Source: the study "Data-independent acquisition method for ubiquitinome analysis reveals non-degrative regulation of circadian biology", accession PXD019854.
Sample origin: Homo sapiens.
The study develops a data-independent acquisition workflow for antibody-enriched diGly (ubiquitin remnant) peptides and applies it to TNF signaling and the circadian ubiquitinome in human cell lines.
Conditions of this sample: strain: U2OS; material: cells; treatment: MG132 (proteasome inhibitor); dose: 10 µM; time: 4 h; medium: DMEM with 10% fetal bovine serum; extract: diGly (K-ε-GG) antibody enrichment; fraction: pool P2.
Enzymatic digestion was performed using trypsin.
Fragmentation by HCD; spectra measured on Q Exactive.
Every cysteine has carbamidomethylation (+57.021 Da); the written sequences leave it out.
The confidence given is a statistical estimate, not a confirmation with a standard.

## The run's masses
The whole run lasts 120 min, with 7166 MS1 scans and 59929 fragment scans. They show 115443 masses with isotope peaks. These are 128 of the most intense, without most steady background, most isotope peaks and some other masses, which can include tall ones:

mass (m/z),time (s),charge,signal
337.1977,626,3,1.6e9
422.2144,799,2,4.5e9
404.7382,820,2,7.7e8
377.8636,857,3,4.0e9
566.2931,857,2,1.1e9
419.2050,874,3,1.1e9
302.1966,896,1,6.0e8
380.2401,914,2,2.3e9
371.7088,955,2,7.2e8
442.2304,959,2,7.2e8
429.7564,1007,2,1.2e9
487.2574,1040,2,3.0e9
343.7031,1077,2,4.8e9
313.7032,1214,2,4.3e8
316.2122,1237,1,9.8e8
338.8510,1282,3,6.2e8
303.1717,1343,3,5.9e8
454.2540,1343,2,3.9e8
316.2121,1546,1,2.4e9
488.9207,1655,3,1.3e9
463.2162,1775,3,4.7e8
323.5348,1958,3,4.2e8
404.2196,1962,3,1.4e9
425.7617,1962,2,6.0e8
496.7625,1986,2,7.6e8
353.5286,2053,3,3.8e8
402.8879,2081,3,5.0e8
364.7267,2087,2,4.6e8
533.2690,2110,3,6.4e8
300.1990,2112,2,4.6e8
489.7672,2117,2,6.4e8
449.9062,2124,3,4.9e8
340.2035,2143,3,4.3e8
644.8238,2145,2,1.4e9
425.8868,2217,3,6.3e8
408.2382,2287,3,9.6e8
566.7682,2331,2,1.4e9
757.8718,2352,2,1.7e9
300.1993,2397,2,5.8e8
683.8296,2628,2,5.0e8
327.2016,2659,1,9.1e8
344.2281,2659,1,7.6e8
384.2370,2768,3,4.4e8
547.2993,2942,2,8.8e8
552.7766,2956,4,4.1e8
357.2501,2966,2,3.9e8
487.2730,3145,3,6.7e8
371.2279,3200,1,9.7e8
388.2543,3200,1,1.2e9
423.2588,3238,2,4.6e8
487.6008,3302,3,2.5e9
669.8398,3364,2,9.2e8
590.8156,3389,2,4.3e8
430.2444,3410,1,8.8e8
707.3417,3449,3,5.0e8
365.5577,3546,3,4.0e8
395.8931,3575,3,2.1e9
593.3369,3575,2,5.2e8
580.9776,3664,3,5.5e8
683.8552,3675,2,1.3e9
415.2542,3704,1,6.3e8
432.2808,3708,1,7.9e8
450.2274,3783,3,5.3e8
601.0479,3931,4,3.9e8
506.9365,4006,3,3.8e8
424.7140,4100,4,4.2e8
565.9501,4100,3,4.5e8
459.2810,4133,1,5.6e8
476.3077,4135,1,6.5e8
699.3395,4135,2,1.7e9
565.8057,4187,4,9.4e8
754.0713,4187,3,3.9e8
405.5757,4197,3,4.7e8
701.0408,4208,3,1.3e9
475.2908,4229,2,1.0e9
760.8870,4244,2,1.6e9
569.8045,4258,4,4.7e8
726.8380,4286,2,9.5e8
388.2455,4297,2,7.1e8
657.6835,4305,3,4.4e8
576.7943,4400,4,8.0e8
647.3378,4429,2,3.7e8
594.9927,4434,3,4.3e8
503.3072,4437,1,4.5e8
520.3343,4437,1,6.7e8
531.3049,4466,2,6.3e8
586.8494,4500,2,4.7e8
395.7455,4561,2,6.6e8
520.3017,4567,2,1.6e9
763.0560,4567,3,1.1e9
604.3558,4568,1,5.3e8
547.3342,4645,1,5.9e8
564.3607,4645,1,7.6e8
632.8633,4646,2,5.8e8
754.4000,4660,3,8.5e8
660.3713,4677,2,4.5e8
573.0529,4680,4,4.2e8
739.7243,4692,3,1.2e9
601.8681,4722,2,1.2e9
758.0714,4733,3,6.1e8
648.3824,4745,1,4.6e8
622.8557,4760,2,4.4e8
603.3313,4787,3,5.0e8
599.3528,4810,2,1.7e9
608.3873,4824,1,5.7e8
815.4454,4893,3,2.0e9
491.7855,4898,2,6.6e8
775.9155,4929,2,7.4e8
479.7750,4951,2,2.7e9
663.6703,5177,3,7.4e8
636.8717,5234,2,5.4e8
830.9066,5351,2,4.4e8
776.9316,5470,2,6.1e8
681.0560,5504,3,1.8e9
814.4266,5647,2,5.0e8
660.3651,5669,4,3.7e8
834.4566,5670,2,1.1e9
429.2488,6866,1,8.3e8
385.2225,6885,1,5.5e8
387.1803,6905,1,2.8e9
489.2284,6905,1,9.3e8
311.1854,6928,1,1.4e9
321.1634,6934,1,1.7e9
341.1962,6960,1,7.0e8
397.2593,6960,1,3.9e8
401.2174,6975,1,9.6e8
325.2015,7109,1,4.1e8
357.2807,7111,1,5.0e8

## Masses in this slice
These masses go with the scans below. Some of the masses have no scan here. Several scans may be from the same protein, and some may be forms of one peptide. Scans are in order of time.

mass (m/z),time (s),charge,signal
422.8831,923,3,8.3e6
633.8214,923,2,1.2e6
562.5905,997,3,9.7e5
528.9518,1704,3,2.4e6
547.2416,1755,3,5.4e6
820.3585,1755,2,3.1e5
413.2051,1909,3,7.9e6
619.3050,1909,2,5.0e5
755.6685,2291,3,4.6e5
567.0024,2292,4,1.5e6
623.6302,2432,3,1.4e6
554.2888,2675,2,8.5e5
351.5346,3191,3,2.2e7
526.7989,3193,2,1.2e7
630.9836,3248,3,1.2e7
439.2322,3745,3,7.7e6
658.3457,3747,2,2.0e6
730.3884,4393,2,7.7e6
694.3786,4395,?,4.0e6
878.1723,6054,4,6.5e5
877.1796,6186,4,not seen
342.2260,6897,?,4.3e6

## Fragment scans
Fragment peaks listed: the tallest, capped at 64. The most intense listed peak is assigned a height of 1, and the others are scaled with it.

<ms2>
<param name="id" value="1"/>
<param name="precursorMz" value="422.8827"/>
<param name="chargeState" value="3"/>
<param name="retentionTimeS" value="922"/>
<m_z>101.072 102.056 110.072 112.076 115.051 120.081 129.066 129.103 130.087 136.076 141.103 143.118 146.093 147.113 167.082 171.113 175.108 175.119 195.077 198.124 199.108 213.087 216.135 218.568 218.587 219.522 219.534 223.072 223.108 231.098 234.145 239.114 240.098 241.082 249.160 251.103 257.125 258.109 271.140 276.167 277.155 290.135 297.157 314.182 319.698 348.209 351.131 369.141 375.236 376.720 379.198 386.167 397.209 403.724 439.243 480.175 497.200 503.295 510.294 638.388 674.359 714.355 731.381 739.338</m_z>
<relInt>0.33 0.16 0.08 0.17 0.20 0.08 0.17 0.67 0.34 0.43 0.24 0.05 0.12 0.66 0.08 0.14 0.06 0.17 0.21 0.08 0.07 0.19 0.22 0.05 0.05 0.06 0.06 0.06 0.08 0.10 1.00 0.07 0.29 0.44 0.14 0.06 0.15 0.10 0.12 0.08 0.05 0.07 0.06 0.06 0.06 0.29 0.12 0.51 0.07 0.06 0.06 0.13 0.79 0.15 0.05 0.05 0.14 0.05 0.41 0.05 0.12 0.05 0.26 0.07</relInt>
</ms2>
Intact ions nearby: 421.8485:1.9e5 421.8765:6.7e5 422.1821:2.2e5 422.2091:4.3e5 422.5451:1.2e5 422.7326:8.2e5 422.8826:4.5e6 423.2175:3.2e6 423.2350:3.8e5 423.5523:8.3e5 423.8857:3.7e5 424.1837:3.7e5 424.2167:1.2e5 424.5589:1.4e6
Best hit: EEQQK(+114.04)LYSK (secure)
Marked peaks: 101.072 [immonium Q] | 102.056 [a1] | 129.103 [y1-H2O] | 130.087 [y1-NH3] | 136.076 [immonium Y] | 147.113 [y1] | 199.108 [y3^2] | 216.135 [y2-H2O] | 223.108 [internal YS-CO] | 231.098 [a2] | 234.145 [y2] | 240.098 [internal EQ-H2O] | 241.082 [b2-H2O] | 249.160 [internal LY-CO] | 251.103 [internal YS] | 257.125 [internal QQ] | 258.109 [internal EQ] | 277.155 [internal LY] | 369.141 [b3-H2O] | 376.720 [y5^2] | 379.198 [y3-H2O] | 386.167 [internal EQQ] | 397.209 [y3] | 497.200 [b4-H2O] | 510.294 [y4] | 739.338 [b5-H2O]

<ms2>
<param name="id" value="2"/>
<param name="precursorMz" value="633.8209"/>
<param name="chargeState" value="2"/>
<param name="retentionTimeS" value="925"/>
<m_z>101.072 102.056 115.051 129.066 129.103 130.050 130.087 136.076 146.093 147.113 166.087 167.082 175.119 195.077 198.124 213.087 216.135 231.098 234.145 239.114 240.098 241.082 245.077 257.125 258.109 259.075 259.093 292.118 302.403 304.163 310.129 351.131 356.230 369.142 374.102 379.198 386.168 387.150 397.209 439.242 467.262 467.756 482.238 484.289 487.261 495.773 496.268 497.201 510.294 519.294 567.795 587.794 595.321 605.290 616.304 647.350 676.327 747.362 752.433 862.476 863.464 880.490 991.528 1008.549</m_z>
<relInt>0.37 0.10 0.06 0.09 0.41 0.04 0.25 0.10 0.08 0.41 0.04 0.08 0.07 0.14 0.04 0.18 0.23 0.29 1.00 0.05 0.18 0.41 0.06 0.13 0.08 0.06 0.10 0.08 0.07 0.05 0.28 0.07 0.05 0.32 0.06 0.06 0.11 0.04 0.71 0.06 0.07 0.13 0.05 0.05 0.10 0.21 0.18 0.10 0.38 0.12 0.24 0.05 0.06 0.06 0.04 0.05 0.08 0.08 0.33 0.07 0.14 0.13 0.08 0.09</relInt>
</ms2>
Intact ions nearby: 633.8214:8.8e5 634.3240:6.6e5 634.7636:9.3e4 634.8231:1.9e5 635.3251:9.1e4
The same neutral mass as scan 1, at another charge and at about the same time. The peaks in common include scan 1's y1, y2, y3 and y4.
Best hit: EEQQK(+114.04)LYSK (secure)
Marked peaks: 101.072 [immonium Q] | 102.056 [a1] | 129.103 [y1-H2O] | 130.087 [y1-NH3] | 136.076 [immonium Y] | 147.113 [y1] | 216.135 [y2-H2O] | 231.098 [a2] | 234.145 [y2] | 240.098 [internal EQ-H2O] | 241.082 [b2-H2O] | 257.125 [internal QQ] | 258.109 [internal EQ] | 259.093 [b2] | 356.230 [internal K(+114.04)L] | 369.142 [b3-H2O] | 379.198 [y3-H2O] | 386.168 [internal EQQ] | 387.150 [b3] | 397.209 [y3] | 484.289 [internal QK(+114.04)L] | 495.773 [y7-H2O^2] | 496.268 [y7-NH3^2] | 497.201 [b4-H2O] | 510.294 [y4] | 519.294 [internal K(+114.04)LY] | 647.350 [internal QK(+114.04)LY] | 752.433 [y5] | 862.476 [y6-H2O] | 863.464 [y6-NH3] | 880.490 [y6] | 991.528 [y7-NH3] | 1008.549 [y7]

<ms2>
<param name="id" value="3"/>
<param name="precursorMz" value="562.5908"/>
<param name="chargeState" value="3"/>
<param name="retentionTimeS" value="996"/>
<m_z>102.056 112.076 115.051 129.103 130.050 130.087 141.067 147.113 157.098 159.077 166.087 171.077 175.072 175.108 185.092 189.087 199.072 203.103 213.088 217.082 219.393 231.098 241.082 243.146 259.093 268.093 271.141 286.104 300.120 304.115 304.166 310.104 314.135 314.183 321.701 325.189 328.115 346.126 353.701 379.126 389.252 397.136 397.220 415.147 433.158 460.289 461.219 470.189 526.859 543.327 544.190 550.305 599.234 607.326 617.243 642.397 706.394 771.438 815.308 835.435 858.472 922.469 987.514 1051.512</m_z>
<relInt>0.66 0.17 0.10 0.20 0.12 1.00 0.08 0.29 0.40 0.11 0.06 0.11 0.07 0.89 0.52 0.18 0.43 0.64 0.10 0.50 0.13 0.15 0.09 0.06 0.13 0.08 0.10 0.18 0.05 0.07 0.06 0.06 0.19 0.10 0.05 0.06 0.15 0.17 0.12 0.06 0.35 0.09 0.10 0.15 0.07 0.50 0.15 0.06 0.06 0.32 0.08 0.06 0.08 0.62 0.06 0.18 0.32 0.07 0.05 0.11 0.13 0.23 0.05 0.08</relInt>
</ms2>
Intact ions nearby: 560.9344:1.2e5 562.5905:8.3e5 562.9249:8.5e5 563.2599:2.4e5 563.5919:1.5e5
Best hit: TTESSEESEVM(+15.99)AK(+114.04)K (secure)
Marked peaks: 102.056 [immonium E] | 129.103 [y1-H2O] | 130.087 [y1-NH3] | 147.113 [y1] | 175.072 [internal SS] | 175.108 [a2] | 185.092 [b2-H2O] | 189.087 [internal ES-CO] | 199.072 [internal ES-H2O] | 203.103 [b2] | 213.088 [internal TE-H2O] | 217.082 [internal ES] | 231.098 [internal TE] | 241.082 [internal EE-H2O] | 259.093 [internal EE] | 286.104 [internal ESS-H2O] | 304.115 [internal ESS] | 304.166 [y4^2] | 314.135 [b3-H2O] | 314.183 [internal AK(+114.04)] | 321.701 [y5-CH4SO^2] | 328.115 [internal SEE-H2O] | 346.126 [internal SEE] | 353.701 [y5^2] | 389.252 [y2] | 433.158 [internal ESSE] | 460.289 [y3] | 461.219 [internal M(+15.99)AK(+114.04)] | 543.327 [y4-CH4SO] | 607.326 [y4] | 617.243 [b6-H2O] | 642.397 [y5-CH4SO] | 706.394 [y5] | 771.438 [y6-CH4SO] | 835.435 [y6] | 858.472 [y7-CH4SO] | 922.469 [y7] | 987.514 [y8-CH4SO] | 1051.512 [y8]

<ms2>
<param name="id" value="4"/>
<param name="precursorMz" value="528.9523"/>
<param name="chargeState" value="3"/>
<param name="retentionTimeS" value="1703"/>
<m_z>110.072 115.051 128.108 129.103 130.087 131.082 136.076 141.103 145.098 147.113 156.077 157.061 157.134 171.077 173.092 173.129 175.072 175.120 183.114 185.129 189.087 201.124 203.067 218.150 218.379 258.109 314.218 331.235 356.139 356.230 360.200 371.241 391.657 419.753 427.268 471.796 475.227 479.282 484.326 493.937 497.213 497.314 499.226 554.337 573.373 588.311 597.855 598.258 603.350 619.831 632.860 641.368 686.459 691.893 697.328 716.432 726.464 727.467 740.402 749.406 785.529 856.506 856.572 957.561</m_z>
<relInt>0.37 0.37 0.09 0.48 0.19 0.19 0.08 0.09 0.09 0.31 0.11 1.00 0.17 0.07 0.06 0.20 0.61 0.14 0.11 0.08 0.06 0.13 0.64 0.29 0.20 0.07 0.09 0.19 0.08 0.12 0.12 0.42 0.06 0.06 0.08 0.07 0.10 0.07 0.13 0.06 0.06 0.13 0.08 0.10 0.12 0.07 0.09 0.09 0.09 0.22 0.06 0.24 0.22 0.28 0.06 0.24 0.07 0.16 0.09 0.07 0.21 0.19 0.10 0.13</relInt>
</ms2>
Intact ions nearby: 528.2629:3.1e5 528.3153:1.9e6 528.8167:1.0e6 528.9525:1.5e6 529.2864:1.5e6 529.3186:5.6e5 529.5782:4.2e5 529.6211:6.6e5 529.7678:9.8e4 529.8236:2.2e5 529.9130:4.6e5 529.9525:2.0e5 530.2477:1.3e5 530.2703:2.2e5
Best hit: SDTSSNHAVLK(+114.04)LAK (secure)
Marked peaks: 110.072 [immonium H] | 129.103 [y1-H2O] | 130.087 [y1-NH3] | 147.113 [y1] | 157.134 [internal LA-CO] | 171.077 [internal TS-H2O] | 175.072 [a2] | 185.129 [internal LA] | 189.087 [internal TS] | 201.124 [y2-NH3] | 203.067 [b2] | 218.150 [y2] | 331.235 [y3] | 356.139 [b7-H2O^2] | 356.230 [internal LK(+114.04)] | 391.657 [b8-H2O^2] | 427.268 [internal K(+114.04)LA] | 497.314 [y8^2] | 554.337 [y9^2] | 573.373 [y4] | 597.855 [y10^2] | 632.860 [y11-NH3^2] | 641.368 [y11^2] | 686.459 [y5] | 691.893 [y12^2] | 740.402 [y13-H2O^2] | 749.406 [y13^2] | 785.529 [y6]

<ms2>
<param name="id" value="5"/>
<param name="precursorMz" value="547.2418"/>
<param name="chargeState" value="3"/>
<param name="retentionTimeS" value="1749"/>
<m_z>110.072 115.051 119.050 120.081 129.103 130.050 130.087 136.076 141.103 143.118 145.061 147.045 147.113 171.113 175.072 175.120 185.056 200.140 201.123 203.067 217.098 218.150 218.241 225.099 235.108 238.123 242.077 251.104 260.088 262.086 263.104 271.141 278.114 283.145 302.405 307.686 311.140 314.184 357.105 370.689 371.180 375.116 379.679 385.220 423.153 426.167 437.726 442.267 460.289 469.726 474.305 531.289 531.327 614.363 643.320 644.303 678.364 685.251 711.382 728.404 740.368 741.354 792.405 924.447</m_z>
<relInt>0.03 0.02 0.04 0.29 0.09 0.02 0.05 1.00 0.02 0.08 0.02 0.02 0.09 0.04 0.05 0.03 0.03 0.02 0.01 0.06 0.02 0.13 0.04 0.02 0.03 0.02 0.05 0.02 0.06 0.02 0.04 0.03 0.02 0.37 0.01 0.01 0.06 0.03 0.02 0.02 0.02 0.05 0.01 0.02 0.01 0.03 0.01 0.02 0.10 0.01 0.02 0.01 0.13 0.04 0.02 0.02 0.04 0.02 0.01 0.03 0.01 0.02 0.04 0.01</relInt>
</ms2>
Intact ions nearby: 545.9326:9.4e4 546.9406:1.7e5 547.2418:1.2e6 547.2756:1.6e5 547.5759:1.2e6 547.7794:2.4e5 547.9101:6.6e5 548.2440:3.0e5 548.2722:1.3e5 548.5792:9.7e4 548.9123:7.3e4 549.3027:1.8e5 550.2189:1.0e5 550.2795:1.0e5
Best hit: YFDSGDYNM(+15.99)AK(+114.04)AK (secure)
Marked peaks: 120.081 [immonium F] | 129.103 [y1-H2O] | 130.087 [y1-NH3] | 136.076 [immonium Y] | 145.061 [internal SG] | 147.113 [y1] | 175.072 [internal DS-CO] | 185.056 [internal DS-H2O] | 200.140 [y2-H2O] | 201.123 [y2-NH3] | 203.067 [internal DS] | 218.150 [y2] | 235.108 [internal FD-CO] | 242.077 [internal DSG-H2O] | 260.088 [internal DSG] | 262.086 [internal NM(+15.99)] | 263.104 [internal FD] | 278.114 [internal YN] | 283.145 [a2] | 311.140 [b2] | 314.184 [internal AK(+114.04)] | 375.116 [internal DSGD] | 385.220 [internal AK(+114.04)A] | 423.153 [internal SGDY] | 426.167 [b3] | 460.289 [y3] | 469.726 [y7-NH3^2] | 531.327 [y4] | 614.363 [y5-CH4SO] | 678.364 [y5] | 685.251 [b6] | 728.404 [y6-CH4SO] | 792.405 [y6]

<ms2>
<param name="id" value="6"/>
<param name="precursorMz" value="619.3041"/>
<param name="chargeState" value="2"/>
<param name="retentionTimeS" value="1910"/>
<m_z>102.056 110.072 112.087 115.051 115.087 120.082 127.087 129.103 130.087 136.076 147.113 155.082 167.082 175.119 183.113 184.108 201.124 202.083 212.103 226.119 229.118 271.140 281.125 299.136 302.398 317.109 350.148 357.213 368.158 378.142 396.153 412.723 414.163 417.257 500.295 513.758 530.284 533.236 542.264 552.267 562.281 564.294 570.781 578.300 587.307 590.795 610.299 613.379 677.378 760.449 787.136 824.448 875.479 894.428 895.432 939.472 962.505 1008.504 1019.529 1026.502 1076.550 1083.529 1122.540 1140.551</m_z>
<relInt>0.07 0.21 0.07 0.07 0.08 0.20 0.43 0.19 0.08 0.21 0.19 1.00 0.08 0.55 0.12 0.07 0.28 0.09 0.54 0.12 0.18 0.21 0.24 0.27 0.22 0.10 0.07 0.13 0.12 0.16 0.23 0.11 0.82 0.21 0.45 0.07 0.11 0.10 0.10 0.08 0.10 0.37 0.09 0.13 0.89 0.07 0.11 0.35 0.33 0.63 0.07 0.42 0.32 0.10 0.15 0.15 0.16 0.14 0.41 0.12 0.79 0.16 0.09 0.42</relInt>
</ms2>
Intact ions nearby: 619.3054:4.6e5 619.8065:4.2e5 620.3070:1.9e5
Best hit: PGGSDFLM(+15.99)K(+114.04)R (secure)
Marked peaks: 112.087 [immonium R-NH3] | 115.051 [internal GG] | 120.082 [immonium F] | 127.087 [a2] | 155.082 [b2] | 175.119 [y1] | 184.108 [a3] | 202.083 [internal GGS] | 212.103 [b3] | 271.140 [a4] | 281.125 [b4-H2O] | 299.136 [b4] | 317.109 [internal GGSD] | 396.153 [b5-H2O] | 412.723 [y5^2] | 414.163 [b5] | 417.257 [y2] | 500.295 [y3-CH4SO] | 513.758 [y7^2] | 542.264 [y8^2] | 564.294 [y3] | 570.781 [y9^2] | 587.307 [precursor-CH4SO^2] | 610.299 [precursor-H2O^2] | 613.379 [y4-CH4SO] | 677.378 [y4] | 760.449 [y5-CH4SO] | 824.448 [y5] | 875.479 [y6-CH4SO] | 939.472 [y6] | 962.505 [y7-CH4SO] | 1008.504 [y7-H2O] | 1019.529 [y8-CH4SO] | 1026.502 [y7] | 1076.550 [y9-CH4SO] | 1083.529 [y8] | 1122.540 [y9-H2O] | 1140.551 [y9]

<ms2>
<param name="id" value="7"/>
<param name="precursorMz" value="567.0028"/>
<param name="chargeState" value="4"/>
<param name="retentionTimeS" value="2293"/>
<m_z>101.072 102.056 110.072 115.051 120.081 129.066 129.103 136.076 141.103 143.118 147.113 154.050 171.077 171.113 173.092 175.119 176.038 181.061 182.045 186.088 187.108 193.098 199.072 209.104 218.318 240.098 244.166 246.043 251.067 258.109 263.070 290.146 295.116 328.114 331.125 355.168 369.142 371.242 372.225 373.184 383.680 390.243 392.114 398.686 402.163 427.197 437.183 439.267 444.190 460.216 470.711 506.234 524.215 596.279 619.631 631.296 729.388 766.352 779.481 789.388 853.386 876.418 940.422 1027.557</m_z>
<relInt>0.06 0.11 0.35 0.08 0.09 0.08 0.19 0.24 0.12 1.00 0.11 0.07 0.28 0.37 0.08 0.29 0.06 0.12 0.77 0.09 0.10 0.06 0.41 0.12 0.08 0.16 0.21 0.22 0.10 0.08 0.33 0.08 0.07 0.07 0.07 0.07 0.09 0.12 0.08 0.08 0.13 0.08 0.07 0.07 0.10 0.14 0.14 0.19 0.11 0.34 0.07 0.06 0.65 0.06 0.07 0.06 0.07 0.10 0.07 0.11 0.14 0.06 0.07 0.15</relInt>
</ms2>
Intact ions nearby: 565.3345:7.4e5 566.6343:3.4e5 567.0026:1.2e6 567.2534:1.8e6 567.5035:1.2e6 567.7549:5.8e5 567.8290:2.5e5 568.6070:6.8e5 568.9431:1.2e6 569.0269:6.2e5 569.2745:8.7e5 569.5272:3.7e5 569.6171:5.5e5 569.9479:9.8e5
Best hit: DM(+15.99)EQELAHAVNASSK(+114.04)SM(+15.99)DR (secure)
Marked peaks: 101.072 [immonium Q] | 102.056 [immonium E] | 110.072 [immonium H] | 175.119 [y1] | 199.072 [b2-CH4SO] | 263.070 [b2] | 290.146 [y2] | 328.114 [b3-CH4SO] | 373.184 [y3-CH4SO] | 383.680 [y5^2] | 392.114 [b3] | 427.197 [y6^2] | 437.183 [y3] | 460.216 [y4-CH4SO] | 470.711 [y7^2] | 506.234 [y8^2] | 524.215 [y4] | 766.352 [y5] | 789.388 [y6-CH4SO] | 853.386 [y6] | 876.418 [y7-CH4SO] | 940.422 [y7]

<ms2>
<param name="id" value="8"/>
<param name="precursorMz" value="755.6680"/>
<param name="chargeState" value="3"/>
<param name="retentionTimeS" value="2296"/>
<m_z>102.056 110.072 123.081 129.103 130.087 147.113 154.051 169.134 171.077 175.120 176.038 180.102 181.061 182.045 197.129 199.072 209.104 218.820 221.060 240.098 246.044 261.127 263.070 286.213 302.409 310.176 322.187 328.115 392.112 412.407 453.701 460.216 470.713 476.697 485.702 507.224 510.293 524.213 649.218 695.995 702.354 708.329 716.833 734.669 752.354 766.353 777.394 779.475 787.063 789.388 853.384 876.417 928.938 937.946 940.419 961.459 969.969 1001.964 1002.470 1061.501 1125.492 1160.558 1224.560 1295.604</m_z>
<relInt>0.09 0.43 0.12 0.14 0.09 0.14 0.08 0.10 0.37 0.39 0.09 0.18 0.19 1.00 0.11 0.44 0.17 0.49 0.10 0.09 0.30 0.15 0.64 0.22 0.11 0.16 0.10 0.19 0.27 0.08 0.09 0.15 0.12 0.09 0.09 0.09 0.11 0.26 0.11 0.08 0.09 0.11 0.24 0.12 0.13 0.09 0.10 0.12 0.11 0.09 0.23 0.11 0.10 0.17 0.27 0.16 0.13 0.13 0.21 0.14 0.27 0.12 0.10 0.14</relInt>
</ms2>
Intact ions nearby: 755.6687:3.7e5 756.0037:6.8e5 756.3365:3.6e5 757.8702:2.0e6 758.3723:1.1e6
The same neutral mass as scan 7, at another charge and at about the same time. Recurring here: that scan's b2, b3, y1, y4, y5, y6, y7 and y7^2.
Best hit: DM(+15.99)EQELAHAVNASSK(+114.04)SM(+15.99)DR (secure)
Marked peaks: 102.056 [immonium E] | 110.072 [immonium H] | 175.120 [y1] | 199.072 [b2-CH4SO] | 263.070 [b2] | 322.187 [internal LAH] | 328.115 [b3-CH4SO] | 392.112 [b3] | 460.216 [y4-CH4SO] | 470.713 [y7^2] | 476.697 [b8-H2O^2] | 485.702 [b8^2] | 524.213 [y4] | 649.218 [b5] | 702.354 [y5-CH4SO] | 708.329 [y12-NH3^2] | 716.833 [y12^2] | 752.354 [y13^2] | 766.353 [y5] | 789.388 [y6-CH4SO] | 853.384 [y6] | 876.417 [y7-CH4SO] | 928.938 [y16-NH3^2] | 940.419 [y7] | 969.969 [y17-CH4SO^2] | 1001.964 [y17^2] | 1002.470 [y17^2 isotope] | 1061.501 [y9-CH4SO] | 1125.492 [y9] | 1224.560 [y10] | 1295.604 [y11]

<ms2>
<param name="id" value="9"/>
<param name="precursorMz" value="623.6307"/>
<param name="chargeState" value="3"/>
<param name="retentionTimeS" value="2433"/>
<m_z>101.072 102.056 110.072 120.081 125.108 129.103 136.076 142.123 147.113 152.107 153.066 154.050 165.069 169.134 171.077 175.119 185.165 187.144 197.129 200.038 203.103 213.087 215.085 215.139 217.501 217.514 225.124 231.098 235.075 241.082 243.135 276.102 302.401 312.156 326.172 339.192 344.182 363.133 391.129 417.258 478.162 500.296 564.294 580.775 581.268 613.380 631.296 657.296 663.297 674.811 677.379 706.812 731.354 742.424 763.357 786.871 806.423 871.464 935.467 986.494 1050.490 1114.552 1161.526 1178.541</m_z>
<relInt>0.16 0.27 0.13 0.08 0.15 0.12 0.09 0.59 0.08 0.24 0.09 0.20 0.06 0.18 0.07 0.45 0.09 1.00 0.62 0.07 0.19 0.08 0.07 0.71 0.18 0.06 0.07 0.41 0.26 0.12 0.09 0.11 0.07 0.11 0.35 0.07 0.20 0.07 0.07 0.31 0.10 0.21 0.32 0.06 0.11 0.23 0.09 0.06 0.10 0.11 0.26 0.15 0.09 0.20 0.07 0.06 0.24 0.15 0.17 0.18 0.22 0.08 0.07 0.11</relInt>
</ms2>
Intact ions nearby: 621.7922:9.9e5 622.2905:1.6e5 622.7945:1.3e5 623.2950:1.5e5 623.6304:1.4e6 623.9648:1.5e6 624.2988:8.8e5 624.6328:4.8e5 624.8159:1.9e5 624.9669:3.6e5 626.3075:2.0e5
Best hit: LTELSM(+15.99)QDEELM(+15.99)K(+114.04)R (secure)
Marked peaks: 101.072 [immonium Q] | 102.056 [immonium E] | 175.119 [y1] | 187.144 [a2] | 197.129 [b2-H2O] | 203.103 [internal TE-CO] | 213.087 [internal TE-H2O] | 215.139 [b2] | 225.124 [internal EL-H2O] | 231.098 [internal TE] | 235.075 [internal SM(+15.99)] | 243.135 [internal EL] | 276.102 [internal M(+15.99)Q] | 326.172 [b3-H2O] | 339.192 [y4^2] | 344.182 [b3] | 363.133 [internal SM(+15.99)Q] | 391.129 [internal M(+15.99)QD] | 417.258 [y2] | 478.162 [internal SM(+15.99)QD] | 500.296 [y3-CH4SO] | 564.294 [y3] | 580.775 [y8-H2O^2] | 581.268 [y8-NH3^2] | 613.380 [y4-CH4SO] | 631.296 [y9-CH4SO^2] | 663.297 [y9^2] | 674.811 [y10-CH4SO^2] | 677.379 [y4] | 706.812 [y10^2] | 731.354 [y11-CH4SO^2] | 742.424 [y5-CH4SO] | 763.357 [y11^2] | 806.423 [y5] | 871.464 [y6-CH4SO] | 935.467 [y6] | 986.494 [y7-CH4SO] | 1050.490 [y7] | 1114.552 [y8-CH4SO] | 1161.526 [y8-NH3] | 1178.541 [y8]

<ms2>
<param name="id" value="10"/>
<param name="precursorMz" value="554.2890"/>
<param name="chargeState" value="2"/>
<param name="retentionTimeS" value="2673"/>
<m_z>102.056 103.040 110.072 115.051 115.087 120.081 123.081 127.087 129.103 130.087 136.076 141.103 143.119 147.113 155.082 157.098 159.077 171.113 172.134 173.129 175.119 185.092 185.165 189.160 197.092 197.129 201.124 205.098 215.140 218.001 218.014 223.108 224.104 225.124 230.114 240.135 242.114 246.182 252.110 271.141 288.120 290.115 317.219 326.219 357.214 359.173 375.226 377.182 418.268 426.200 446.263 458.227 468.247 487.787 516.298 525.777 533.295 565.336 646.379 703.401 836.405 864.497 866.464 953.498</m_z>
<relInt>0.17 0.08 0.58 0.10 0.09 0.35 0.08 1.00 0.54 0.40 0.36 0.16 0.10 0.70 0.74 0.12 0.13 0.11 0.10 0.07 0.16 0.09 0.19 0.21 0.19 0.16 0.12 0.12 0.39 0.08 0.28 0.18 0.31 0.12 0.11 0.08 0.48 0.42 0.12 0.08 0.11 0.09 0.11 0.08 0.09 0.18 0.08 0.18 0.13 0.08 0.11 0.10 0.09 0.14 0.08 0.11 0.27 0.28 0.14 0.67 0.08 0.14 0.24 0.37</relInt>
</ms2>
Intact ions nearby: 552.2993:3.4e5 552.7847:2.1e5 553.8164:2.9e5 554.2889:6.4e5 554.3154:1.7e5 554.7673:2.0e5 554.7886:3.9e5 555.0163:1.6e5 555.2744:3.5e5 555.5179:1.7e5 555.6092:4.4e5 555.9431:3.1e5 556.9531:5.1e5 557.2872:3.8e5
Best hit: GPSYGLSAEVK (secure)
Marked peaks: 102.056 [immonium E] | 127.087 [a2] | 129.103 [y1-H2O] | 130.087 [y1-NH3] | 136.076 [immonium Y] | 143.119 [internal GL-CO] | 147.113 [y1] | 155.082 [b2] | 157.098 [internal PS-CO] | 159.077 [internal SA] | 171.113 [internal GL] | 173.129 [internal LS-CO] | 185.092 [internal PS] | 201.124 [internal LS] | 224.104 [b3-H2O] | 242.114 [b3] | 246.182 [y2] | 288.120 [internal SAE] | 357.214 [y3-H2O] | 375.226 [y3] | 446.263 [y4] | 468.247 [y9-H2O^2] | 525.777 [y10^2] | 533.295 [y5] | 646.379 [y6] | 703.401 [y7] | 866.464 [y8] | 953.498 [y9]

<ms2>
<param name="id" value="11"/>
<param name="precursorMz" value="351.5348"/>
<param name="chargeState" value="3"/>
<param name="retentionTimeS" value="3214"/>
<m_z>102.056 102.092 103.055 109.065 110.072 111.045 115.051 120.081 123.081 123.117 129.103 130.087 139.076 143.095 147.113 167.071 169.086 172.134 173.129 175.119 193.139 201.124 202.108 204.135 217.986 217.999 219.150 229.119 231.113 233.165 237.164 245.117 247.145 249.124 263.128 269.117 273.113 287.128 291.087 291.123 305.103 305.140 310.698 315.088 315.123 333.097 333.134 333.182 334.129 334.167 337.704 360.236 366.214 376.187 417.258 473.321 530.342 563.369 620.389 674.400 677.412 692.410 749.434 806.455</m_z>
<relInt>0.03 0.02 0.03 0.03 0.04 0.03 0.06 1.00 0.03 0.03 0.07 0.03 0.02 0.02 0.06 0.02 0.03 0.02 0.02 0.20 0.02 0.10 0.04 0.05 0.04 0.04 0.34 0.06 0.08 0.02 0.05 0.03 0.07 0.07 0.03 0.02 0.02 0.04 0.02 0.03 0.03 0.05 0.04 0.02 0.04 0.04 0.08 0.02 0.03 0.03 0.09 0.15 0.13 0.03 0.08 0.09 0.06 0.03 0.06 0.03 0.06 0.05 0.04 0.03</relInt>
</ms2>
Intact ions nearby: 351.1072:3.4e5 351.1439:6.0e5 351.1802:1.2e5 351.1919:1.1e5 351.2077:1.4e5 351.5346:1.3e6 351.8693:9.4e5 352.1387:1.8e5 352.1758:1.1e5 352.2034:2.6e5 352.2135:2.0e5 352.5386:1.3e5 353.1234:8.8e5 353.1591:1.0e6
Best hit: FVEFLK(+114.04)R (secure)
Marked peaks: 102.056 [immonium E] | 120.081 [immonium F] | 175.119 [y1] | 201.124 [internal VE-CO] | 219.150 [a2] | 229.119 [internal VE] | 247.145 [b2] | 376.187 [b3] | 417.258 [y2] | 530.342 [y3] | 677.412 [y4] | 806.455 [y5]

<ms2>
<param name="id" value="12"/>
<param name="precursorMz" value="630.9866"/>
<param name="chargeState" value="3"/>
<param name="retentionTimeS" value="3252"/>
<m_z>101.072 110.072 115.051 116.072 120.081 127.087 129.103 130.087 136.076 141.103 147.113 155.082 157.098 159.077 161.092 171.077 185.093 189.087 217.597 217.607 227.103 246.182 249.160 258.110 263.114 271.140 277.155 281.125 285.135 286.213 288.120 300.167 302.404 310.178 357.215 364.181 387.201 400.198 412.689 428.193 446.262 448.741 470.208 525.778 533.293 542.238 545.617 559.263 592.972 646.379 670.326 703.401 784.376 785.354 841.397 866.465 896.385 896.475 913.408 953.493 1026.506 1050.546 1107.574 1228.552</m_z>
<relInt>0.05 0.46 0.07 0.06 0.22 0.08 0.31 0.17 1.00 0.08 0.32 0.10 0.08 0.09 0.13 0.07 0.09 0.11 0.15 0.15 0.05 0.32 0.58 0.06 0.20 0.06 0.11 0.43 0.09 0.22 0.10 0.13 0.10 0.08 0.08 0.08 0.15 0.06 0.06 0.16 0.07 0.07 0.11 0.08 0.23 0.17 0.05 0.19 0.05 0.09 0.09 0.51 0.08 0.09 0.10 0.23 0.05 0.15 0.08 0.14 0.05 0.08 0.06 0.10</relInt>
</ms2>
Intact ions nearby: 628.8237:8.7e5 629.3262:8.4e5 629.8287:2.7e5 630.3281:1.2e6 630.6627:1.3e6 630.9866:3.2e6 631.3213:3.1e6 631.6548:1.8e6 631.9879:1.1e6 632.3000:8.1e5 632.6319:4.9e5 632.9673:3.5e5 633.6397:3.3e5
Relative to scan 10, the neutral mass is about 783.37 Da heavier. The peaks in common include scan 10's y2, y4, y5, y6, y7, y8, y9 and y10^2.
Best hit: (+42.01)-THFNK(+114.04)GPSYGLSAEVK (secure)
Marked peaks: 110.072 [immonium H] | 116.072 [a1] | 120.081 [immonium F] | 127.087 [internal GP-CO] | 129.103 [y1-H2O] | 130.087 [y1-NH3] | 136.076 [immonium Y] | 147.113 [y1] | 155.082 [internal GP] | 157.098 [internal PS-CO] | 159.077 [internal SA] | 185.093 [internal PS] | 246.182 [y2] | 263.114 [b2-H2O] | 281.125 [b2] | 285.135 [internal HF] | 288.120 [internal SAE] | 300.167 [internal K(+114.04)G] | 357.215 [y3-H2O] | 400.198 [a3] | 412.689 [b6-NH3^2] | 428.193 [b3] | 446.262 [y4] | 525.778 [y10^2] | 533.293 [y5] | 542.238 [b4] | 646.379 [y6] | 703.401 [y7] | 784.376 [b5] | 841.397 [b6] | 866.465 [y8] | 953.493 [y9] | 1050.546 [y10] | 1107.574 [y11]

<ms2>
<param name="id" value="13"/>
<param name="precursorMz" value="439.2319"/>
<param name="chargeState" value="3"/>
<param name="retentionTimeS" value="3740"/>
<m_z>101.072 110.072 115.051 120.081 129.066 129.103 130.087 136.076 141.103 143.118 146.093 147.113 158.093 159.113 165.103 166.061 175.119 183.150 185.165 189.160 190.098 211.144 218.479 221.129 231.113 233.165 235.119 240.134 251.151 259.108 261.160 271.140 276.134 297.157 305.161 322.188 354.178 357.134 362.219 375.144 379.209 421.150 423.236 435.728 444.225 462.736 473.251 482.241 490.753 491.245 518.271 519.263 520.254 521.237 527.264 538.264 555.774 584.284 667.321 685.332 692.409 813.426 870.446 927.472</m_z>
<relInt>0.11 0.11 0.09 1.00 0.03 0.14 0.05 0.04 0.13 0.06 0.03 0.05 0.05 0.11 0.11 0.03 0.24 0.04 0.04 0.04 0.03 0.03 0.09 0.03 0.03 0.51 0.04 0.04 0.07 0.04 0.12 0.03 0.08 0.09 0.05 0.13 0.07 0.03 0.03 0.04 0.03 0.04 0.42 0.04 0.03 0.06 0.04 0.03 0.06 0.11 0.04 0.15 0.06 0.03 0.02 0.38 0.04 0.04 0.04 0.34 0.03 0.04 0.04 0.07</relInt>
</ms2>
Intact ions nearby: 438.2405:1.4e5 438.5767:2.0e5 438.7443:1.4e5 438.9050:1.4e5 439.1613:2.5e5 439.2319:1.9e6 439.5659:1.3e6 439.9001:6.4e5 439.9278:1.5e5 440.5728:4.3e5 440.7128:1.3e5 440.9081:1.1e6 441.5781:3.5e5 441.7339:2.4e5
Best hit: LFQK(+114.04)FDTFR (secure)
Marked peaks: 101.072 [immonium Q] | 120.081 [immonium F] | 158.093 [y1-NH3] | 175.119 [y1] | 233.165 [a2] | 261.160 [b2] | 276.134 [internal FQ] | 305.161 [y2-NH3] | 322.188 [y2] | 423.236 [y3] | 518.271 [internal FQK(+114.04)] | 519.263 [y7-H2O^2] | 520.254 [y4-H2O] | 521.237 [y4-NH3] | 538.264 [y4] | 667.321 [y5-H2O] | 685.332 [y5] | 927.472 [y6]

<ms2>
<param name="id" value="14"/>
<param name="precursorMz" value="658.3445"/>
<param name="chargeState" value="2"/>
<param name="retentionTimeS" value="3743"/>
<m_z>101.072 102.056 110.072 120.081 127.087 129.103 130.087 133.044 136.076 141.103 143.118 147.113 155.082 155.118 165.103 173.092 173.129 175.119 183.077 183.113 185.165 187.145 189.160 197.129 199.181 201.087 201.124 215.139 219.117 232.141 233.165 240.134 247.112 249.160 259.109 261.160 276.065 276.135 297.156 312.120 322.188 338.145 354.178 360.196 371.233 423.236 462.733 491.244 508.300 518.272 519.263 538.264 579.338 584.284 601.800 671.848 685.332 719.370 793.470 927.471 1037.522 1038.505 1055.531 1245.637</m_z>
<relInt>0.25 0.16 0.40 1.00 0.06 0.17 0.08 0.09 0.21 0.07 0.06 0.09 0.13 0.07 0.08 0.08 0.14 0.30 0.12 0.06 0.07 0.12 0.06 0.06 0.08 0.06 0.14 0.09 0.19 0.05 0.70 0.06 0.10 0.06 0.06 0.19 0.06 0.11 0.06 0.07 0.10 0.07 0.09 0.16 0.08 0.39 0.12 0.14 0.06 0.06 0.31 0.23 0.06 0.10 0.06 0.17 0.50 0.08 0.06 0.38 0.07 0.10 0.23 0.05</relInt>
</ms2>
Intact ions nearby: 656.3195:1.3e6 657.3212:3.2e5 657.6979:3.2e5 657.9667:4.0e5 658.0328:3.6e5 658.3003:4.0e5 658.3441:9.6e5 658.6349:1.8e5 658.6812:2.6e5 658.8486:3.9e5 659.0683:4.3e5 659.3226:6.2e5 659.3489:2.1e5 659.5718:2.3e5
The same neutral mass as scan 13, in a different charge state and at about the same time. Recurring here: scan 13's b2, y1, y2, y3, y4, y5 and y6.
Best hit: LFQK(+114.04)FDTFR (secure)
Marked peaks: 101.072 [immonium Q] | 120.081 [immonium F] | 175.119 [y1] | 233.165 [a2] | 261.160 [b2] | 276.135 [internal FQ] | 322.188 [y2] | 423.236 [y3] | 518.272 [internal FQK(+114.04)] | 519.263 [y7-H2O^2] | 538.264 [y4] | 601.800 [y8^2] | 685.332 [y5] | 927.471 [y6] | 1037.522 [y7-H2O] | 1038.505 [y7-NH3] | 1055.531 [y7]

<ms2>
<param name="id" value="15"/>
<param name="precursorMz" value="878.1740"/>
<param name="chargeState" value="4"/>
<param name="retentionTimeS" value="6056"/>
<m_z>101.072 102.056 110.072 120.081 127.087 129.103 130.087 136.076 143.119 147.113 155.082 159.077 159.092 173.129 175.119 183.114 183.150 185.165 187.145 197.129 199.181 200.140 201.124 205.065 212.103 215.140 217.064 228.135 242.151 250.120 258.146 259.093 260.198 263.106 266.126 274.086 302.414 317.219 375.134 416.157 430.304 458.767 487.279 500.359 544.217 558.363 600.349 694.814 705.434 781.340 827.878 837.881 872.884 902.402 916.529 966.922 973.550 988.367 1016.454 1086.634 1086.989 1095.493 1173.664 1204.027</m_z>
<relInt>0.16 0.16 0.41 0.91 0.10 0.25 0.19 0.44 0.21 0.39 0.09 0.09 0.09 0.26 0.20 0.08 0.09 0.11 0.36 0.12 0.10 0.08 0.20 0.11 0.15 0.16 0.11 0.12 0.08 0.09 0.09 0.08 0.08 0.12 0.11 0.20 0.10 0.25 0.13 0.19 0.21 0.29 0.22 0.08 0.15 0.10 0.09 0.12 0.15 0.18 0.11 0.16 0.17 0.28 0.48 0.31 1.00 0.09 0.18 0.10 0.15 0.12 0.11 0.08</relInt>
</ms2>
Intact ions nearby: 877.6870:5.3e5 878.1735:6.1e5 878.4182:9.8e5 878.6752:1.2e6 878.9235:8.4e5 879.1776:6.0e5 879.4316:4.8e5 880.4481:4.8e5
Best hit: YDHQAEEDLRNW(+3.99)IEEVTGM(+15.99)SIGPNFQLGLK (probable)
Marked peaks: 101.072 [immonium Q] | 102.056 [immonium E] | 110.072 [immonium H] | 120.081 [immonium F] | 127.087 [internal GP-CO] | 129.103 [y1-H2O] | 130.087 [y1-NH3] | 136.076 [immonium Y] | 147.113 [y1] | 155.082 [internal GP] | 159.077 [internal TG] | 159.092 [immonium W] | 173.129 [internal VT-CO] | 183.114 [internal VT-H2O] | 201.124 [internal VT] | 205.065 [internal GM(+15.99)] | 212.103 [internal PN] | 242.151 [internal QL] | 258.146 [internal VTG] | 259.093 [internal EE] | 260.198 [y2] | 266.126 [internal HQ] | 317.219 [y3] | 416.157 [b3] | 430.304 [y4] | 458.767 [y8^2] | 487.279 [y9^2] | 544.217 [b4] | 558.363 [y5] | 705.434 [y6] | 781.340 [b12^2] | 837.881 [b13^2] | 902.402 [b14^2] | 916.529 [y8] | 966.922 [b15^2] | 973.550 [y9] | 988.367 [b8] | 1016.454 [b16^2] | 1086.634 [y10] | 1086.989 [b18-NH3^2] | 1095.493 [b18^2] | 1173.664 [y11]

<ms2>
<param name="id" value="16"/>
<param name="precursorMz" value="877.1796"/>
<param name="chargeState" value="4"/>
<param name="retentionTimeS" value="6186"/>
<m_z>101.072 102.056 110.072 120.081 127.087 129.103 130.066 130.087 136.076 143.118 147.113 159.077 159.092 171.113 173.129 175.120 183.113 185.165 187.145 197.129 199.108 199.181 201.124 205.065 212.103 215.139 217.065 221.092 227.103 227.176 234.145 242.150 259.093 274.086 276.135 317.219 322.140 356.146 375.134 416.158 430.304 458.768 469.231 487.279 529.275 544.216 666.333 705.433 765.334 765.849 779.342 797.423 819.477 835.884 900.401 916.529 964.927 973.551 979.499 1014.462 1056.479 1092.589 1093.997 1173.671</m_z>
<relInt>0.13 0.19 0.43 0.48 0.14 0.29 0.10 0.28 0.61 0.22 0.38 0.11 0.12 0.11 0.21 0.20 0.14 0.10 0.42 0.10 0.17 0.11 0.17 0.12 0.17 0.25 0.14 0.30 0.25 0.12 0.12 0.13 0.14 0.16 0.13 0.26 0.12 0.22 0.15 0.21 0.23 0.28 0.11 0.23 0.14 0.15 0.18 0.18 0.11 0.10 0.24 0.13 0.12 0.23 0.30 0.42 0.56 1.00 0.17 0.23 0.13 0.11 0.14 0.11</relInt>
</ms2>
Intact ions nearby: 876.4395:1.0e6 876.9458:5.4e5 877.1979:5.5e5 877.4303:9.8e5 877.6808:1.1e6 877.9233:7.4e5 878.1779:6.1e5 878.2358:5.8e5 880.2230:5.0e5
Compared with scan 15, the neutral mass is about 3.98 Da lighter. Shared peaks include that scan's y3, y4, y6, y8, y8^2, y9, y9^2 and y11. Shifted by that mass, divided by the ion's charge: scan 15's b12^2 to 779.342, b13^2 to 835.884, b14^2 to 900.401, b15^2 to 964.927, b16^2 to 1014.462.
Best hit: YDHQAEEDLRNWIEEVTGM(+15.99)SIGPNFQLGLK (probable)
Marked peaks: 101.072 [immonium Q] | 102.056 [immonium E] | 110.072 [immonium H] | 120.081 [immonium F] | 129.103 [y1-H2O] | 130.087 [y1-NH3] | 136.076 [immonium Y] | 143.118 [internal IG-CO] | 147.113 [y1] | 159.077 [internal TG] | 159.092 [immonium W] | 171.113 [internal IG] | 173.129 [internal VT-CO] | 183.113 [internal VT-H2O] | 201.124 [internal VT] | 205.065 [internal GM(+15.99)] | 212.103 [internal PN] | 242.150 [internal QL] | 259.093 [internal EE] | 276.135 [internal FQ] | 317.219 [y3] | 416.158 [b3] | 430.304 [y4] | 458.768 [y8^2] | 487.279 [y9^2] | 544.216 [b4] | 705.433 [y6] | 779.342 [b12^2] | 819.477 [y7] | 835.884 [b13^2] | 900.401 [b14^2] | 916.529 [y8] | 964.927 [b15^2] | 973.551 [y9] | 1014.462 [b16^2] | 1056.479 [b17-NH3^2] | 1173.671 [y11]
Another precursor seems to contribute: YGTPEELQELVDTAHSM(+15.99)GIIVLLDVVHSHASK [z=4] - 221.092 [b2] | 234.145 [y2] | 322.140 [b3] | 529.275 [y5] | 666.333 [y6] | 979.499 [y9] | 1092.589 [y10]

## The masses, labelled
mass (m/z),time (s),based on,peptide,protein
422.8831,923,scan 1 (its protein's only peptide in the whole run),EEQQK(+114.04)LYSK,GPAT4 (rests on one peptide)
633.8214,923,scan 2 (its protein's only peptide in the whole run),EEQQK(+114.04)LYSK,GPAT4 (rests on one peptide)
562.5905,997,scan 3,TTESSEESEVM(+15.99)AK(+114.04)K,DGKD
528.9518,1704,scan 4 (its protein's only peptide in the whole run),SDTSSNHAVLK(+114.04)LAK,C1QTNF3 (rests on one peptide)
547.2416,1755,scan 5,YFDSGDYNM(+15.99)AK(+114.04)AK,ENSA (or a close relative)
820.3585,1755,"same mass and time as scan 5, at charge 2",YFDSGDYNM(+15.99)AK(+114.04)AK,ENSA (or a close relative)
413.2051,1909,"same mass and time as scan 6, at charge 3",PGGSDFLM(+15.99)K(+114.04)R,ENSA
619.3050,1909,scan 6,PGGSDFLM(+15.99)K(+114.04)R,ENSA
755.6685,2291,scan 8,DM(+15.99)EQELAHAVNASSK(+114.04)SM(+15.99)DR,DGKD
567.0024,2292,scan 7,DM(+15.99)EQELAHAVNASSK(+114.04)SM(+15.99)DR,DGKD
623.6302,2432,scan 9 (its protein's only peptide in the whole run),LTELSM(+15.99)QDEELM(+15.99)K(+114.04)R,TIMM10 (rests on one peptide)
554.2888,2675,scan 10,GPSYGLSAEVK,CNN3 (or a close relative)
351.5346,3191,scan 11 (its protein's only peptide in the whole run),FVEFLK(+114.04)R,KPNA1 (or a close relative) (rests on one peptide)
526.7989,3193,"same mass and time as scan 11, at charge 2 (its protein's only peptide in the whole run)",FVEFLK(+114.04)R,KPNA1 (or a close relative) (rests on one peptide)
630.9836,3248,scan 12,(+42.01)-THFNK(+114.04)GPSYGLSAEVK,CNN3
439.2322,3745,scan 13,LFQK(+114.04)FDTFR,DGKD
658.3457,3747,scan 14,LFQK(+114.04)FDTFR,DGKD
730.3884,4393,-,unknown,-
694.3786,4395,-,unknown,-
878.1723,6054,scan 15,YDHQAEEDLRNW(+3.99)IEEVTGM(+15.99)SIGPNFQLGLK,CNN3
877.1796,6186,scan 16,YDHQAEEDLRNWIEEVTGM(+15.99)SIGPNFQLGLK,CNN3
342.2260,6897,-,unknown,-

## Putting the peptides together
- Scans 3, 7, 8, 13 and 14: 3 peptides of Diacylglycerol kinase delta (DGKD, Q16760). These scans cover residues 365-373, 525-538 and 1004-1022 of its 1214 residues.
- Scans 5 and 6: 2 peptides of Alpha-endosulfine (ENSA, O43768). These scans cover residues 48-57 and 64-76 of its 121 residues. 1 of the peptides could also come from a close relative.
- Scans 10, 12, 15 and 16: 3 peptides of Calponin-3 (CNN3, Q15417). These scans cover residues 2-17 and 24-53 of its 329 residues. 1 of the peptides could also come from a close relative.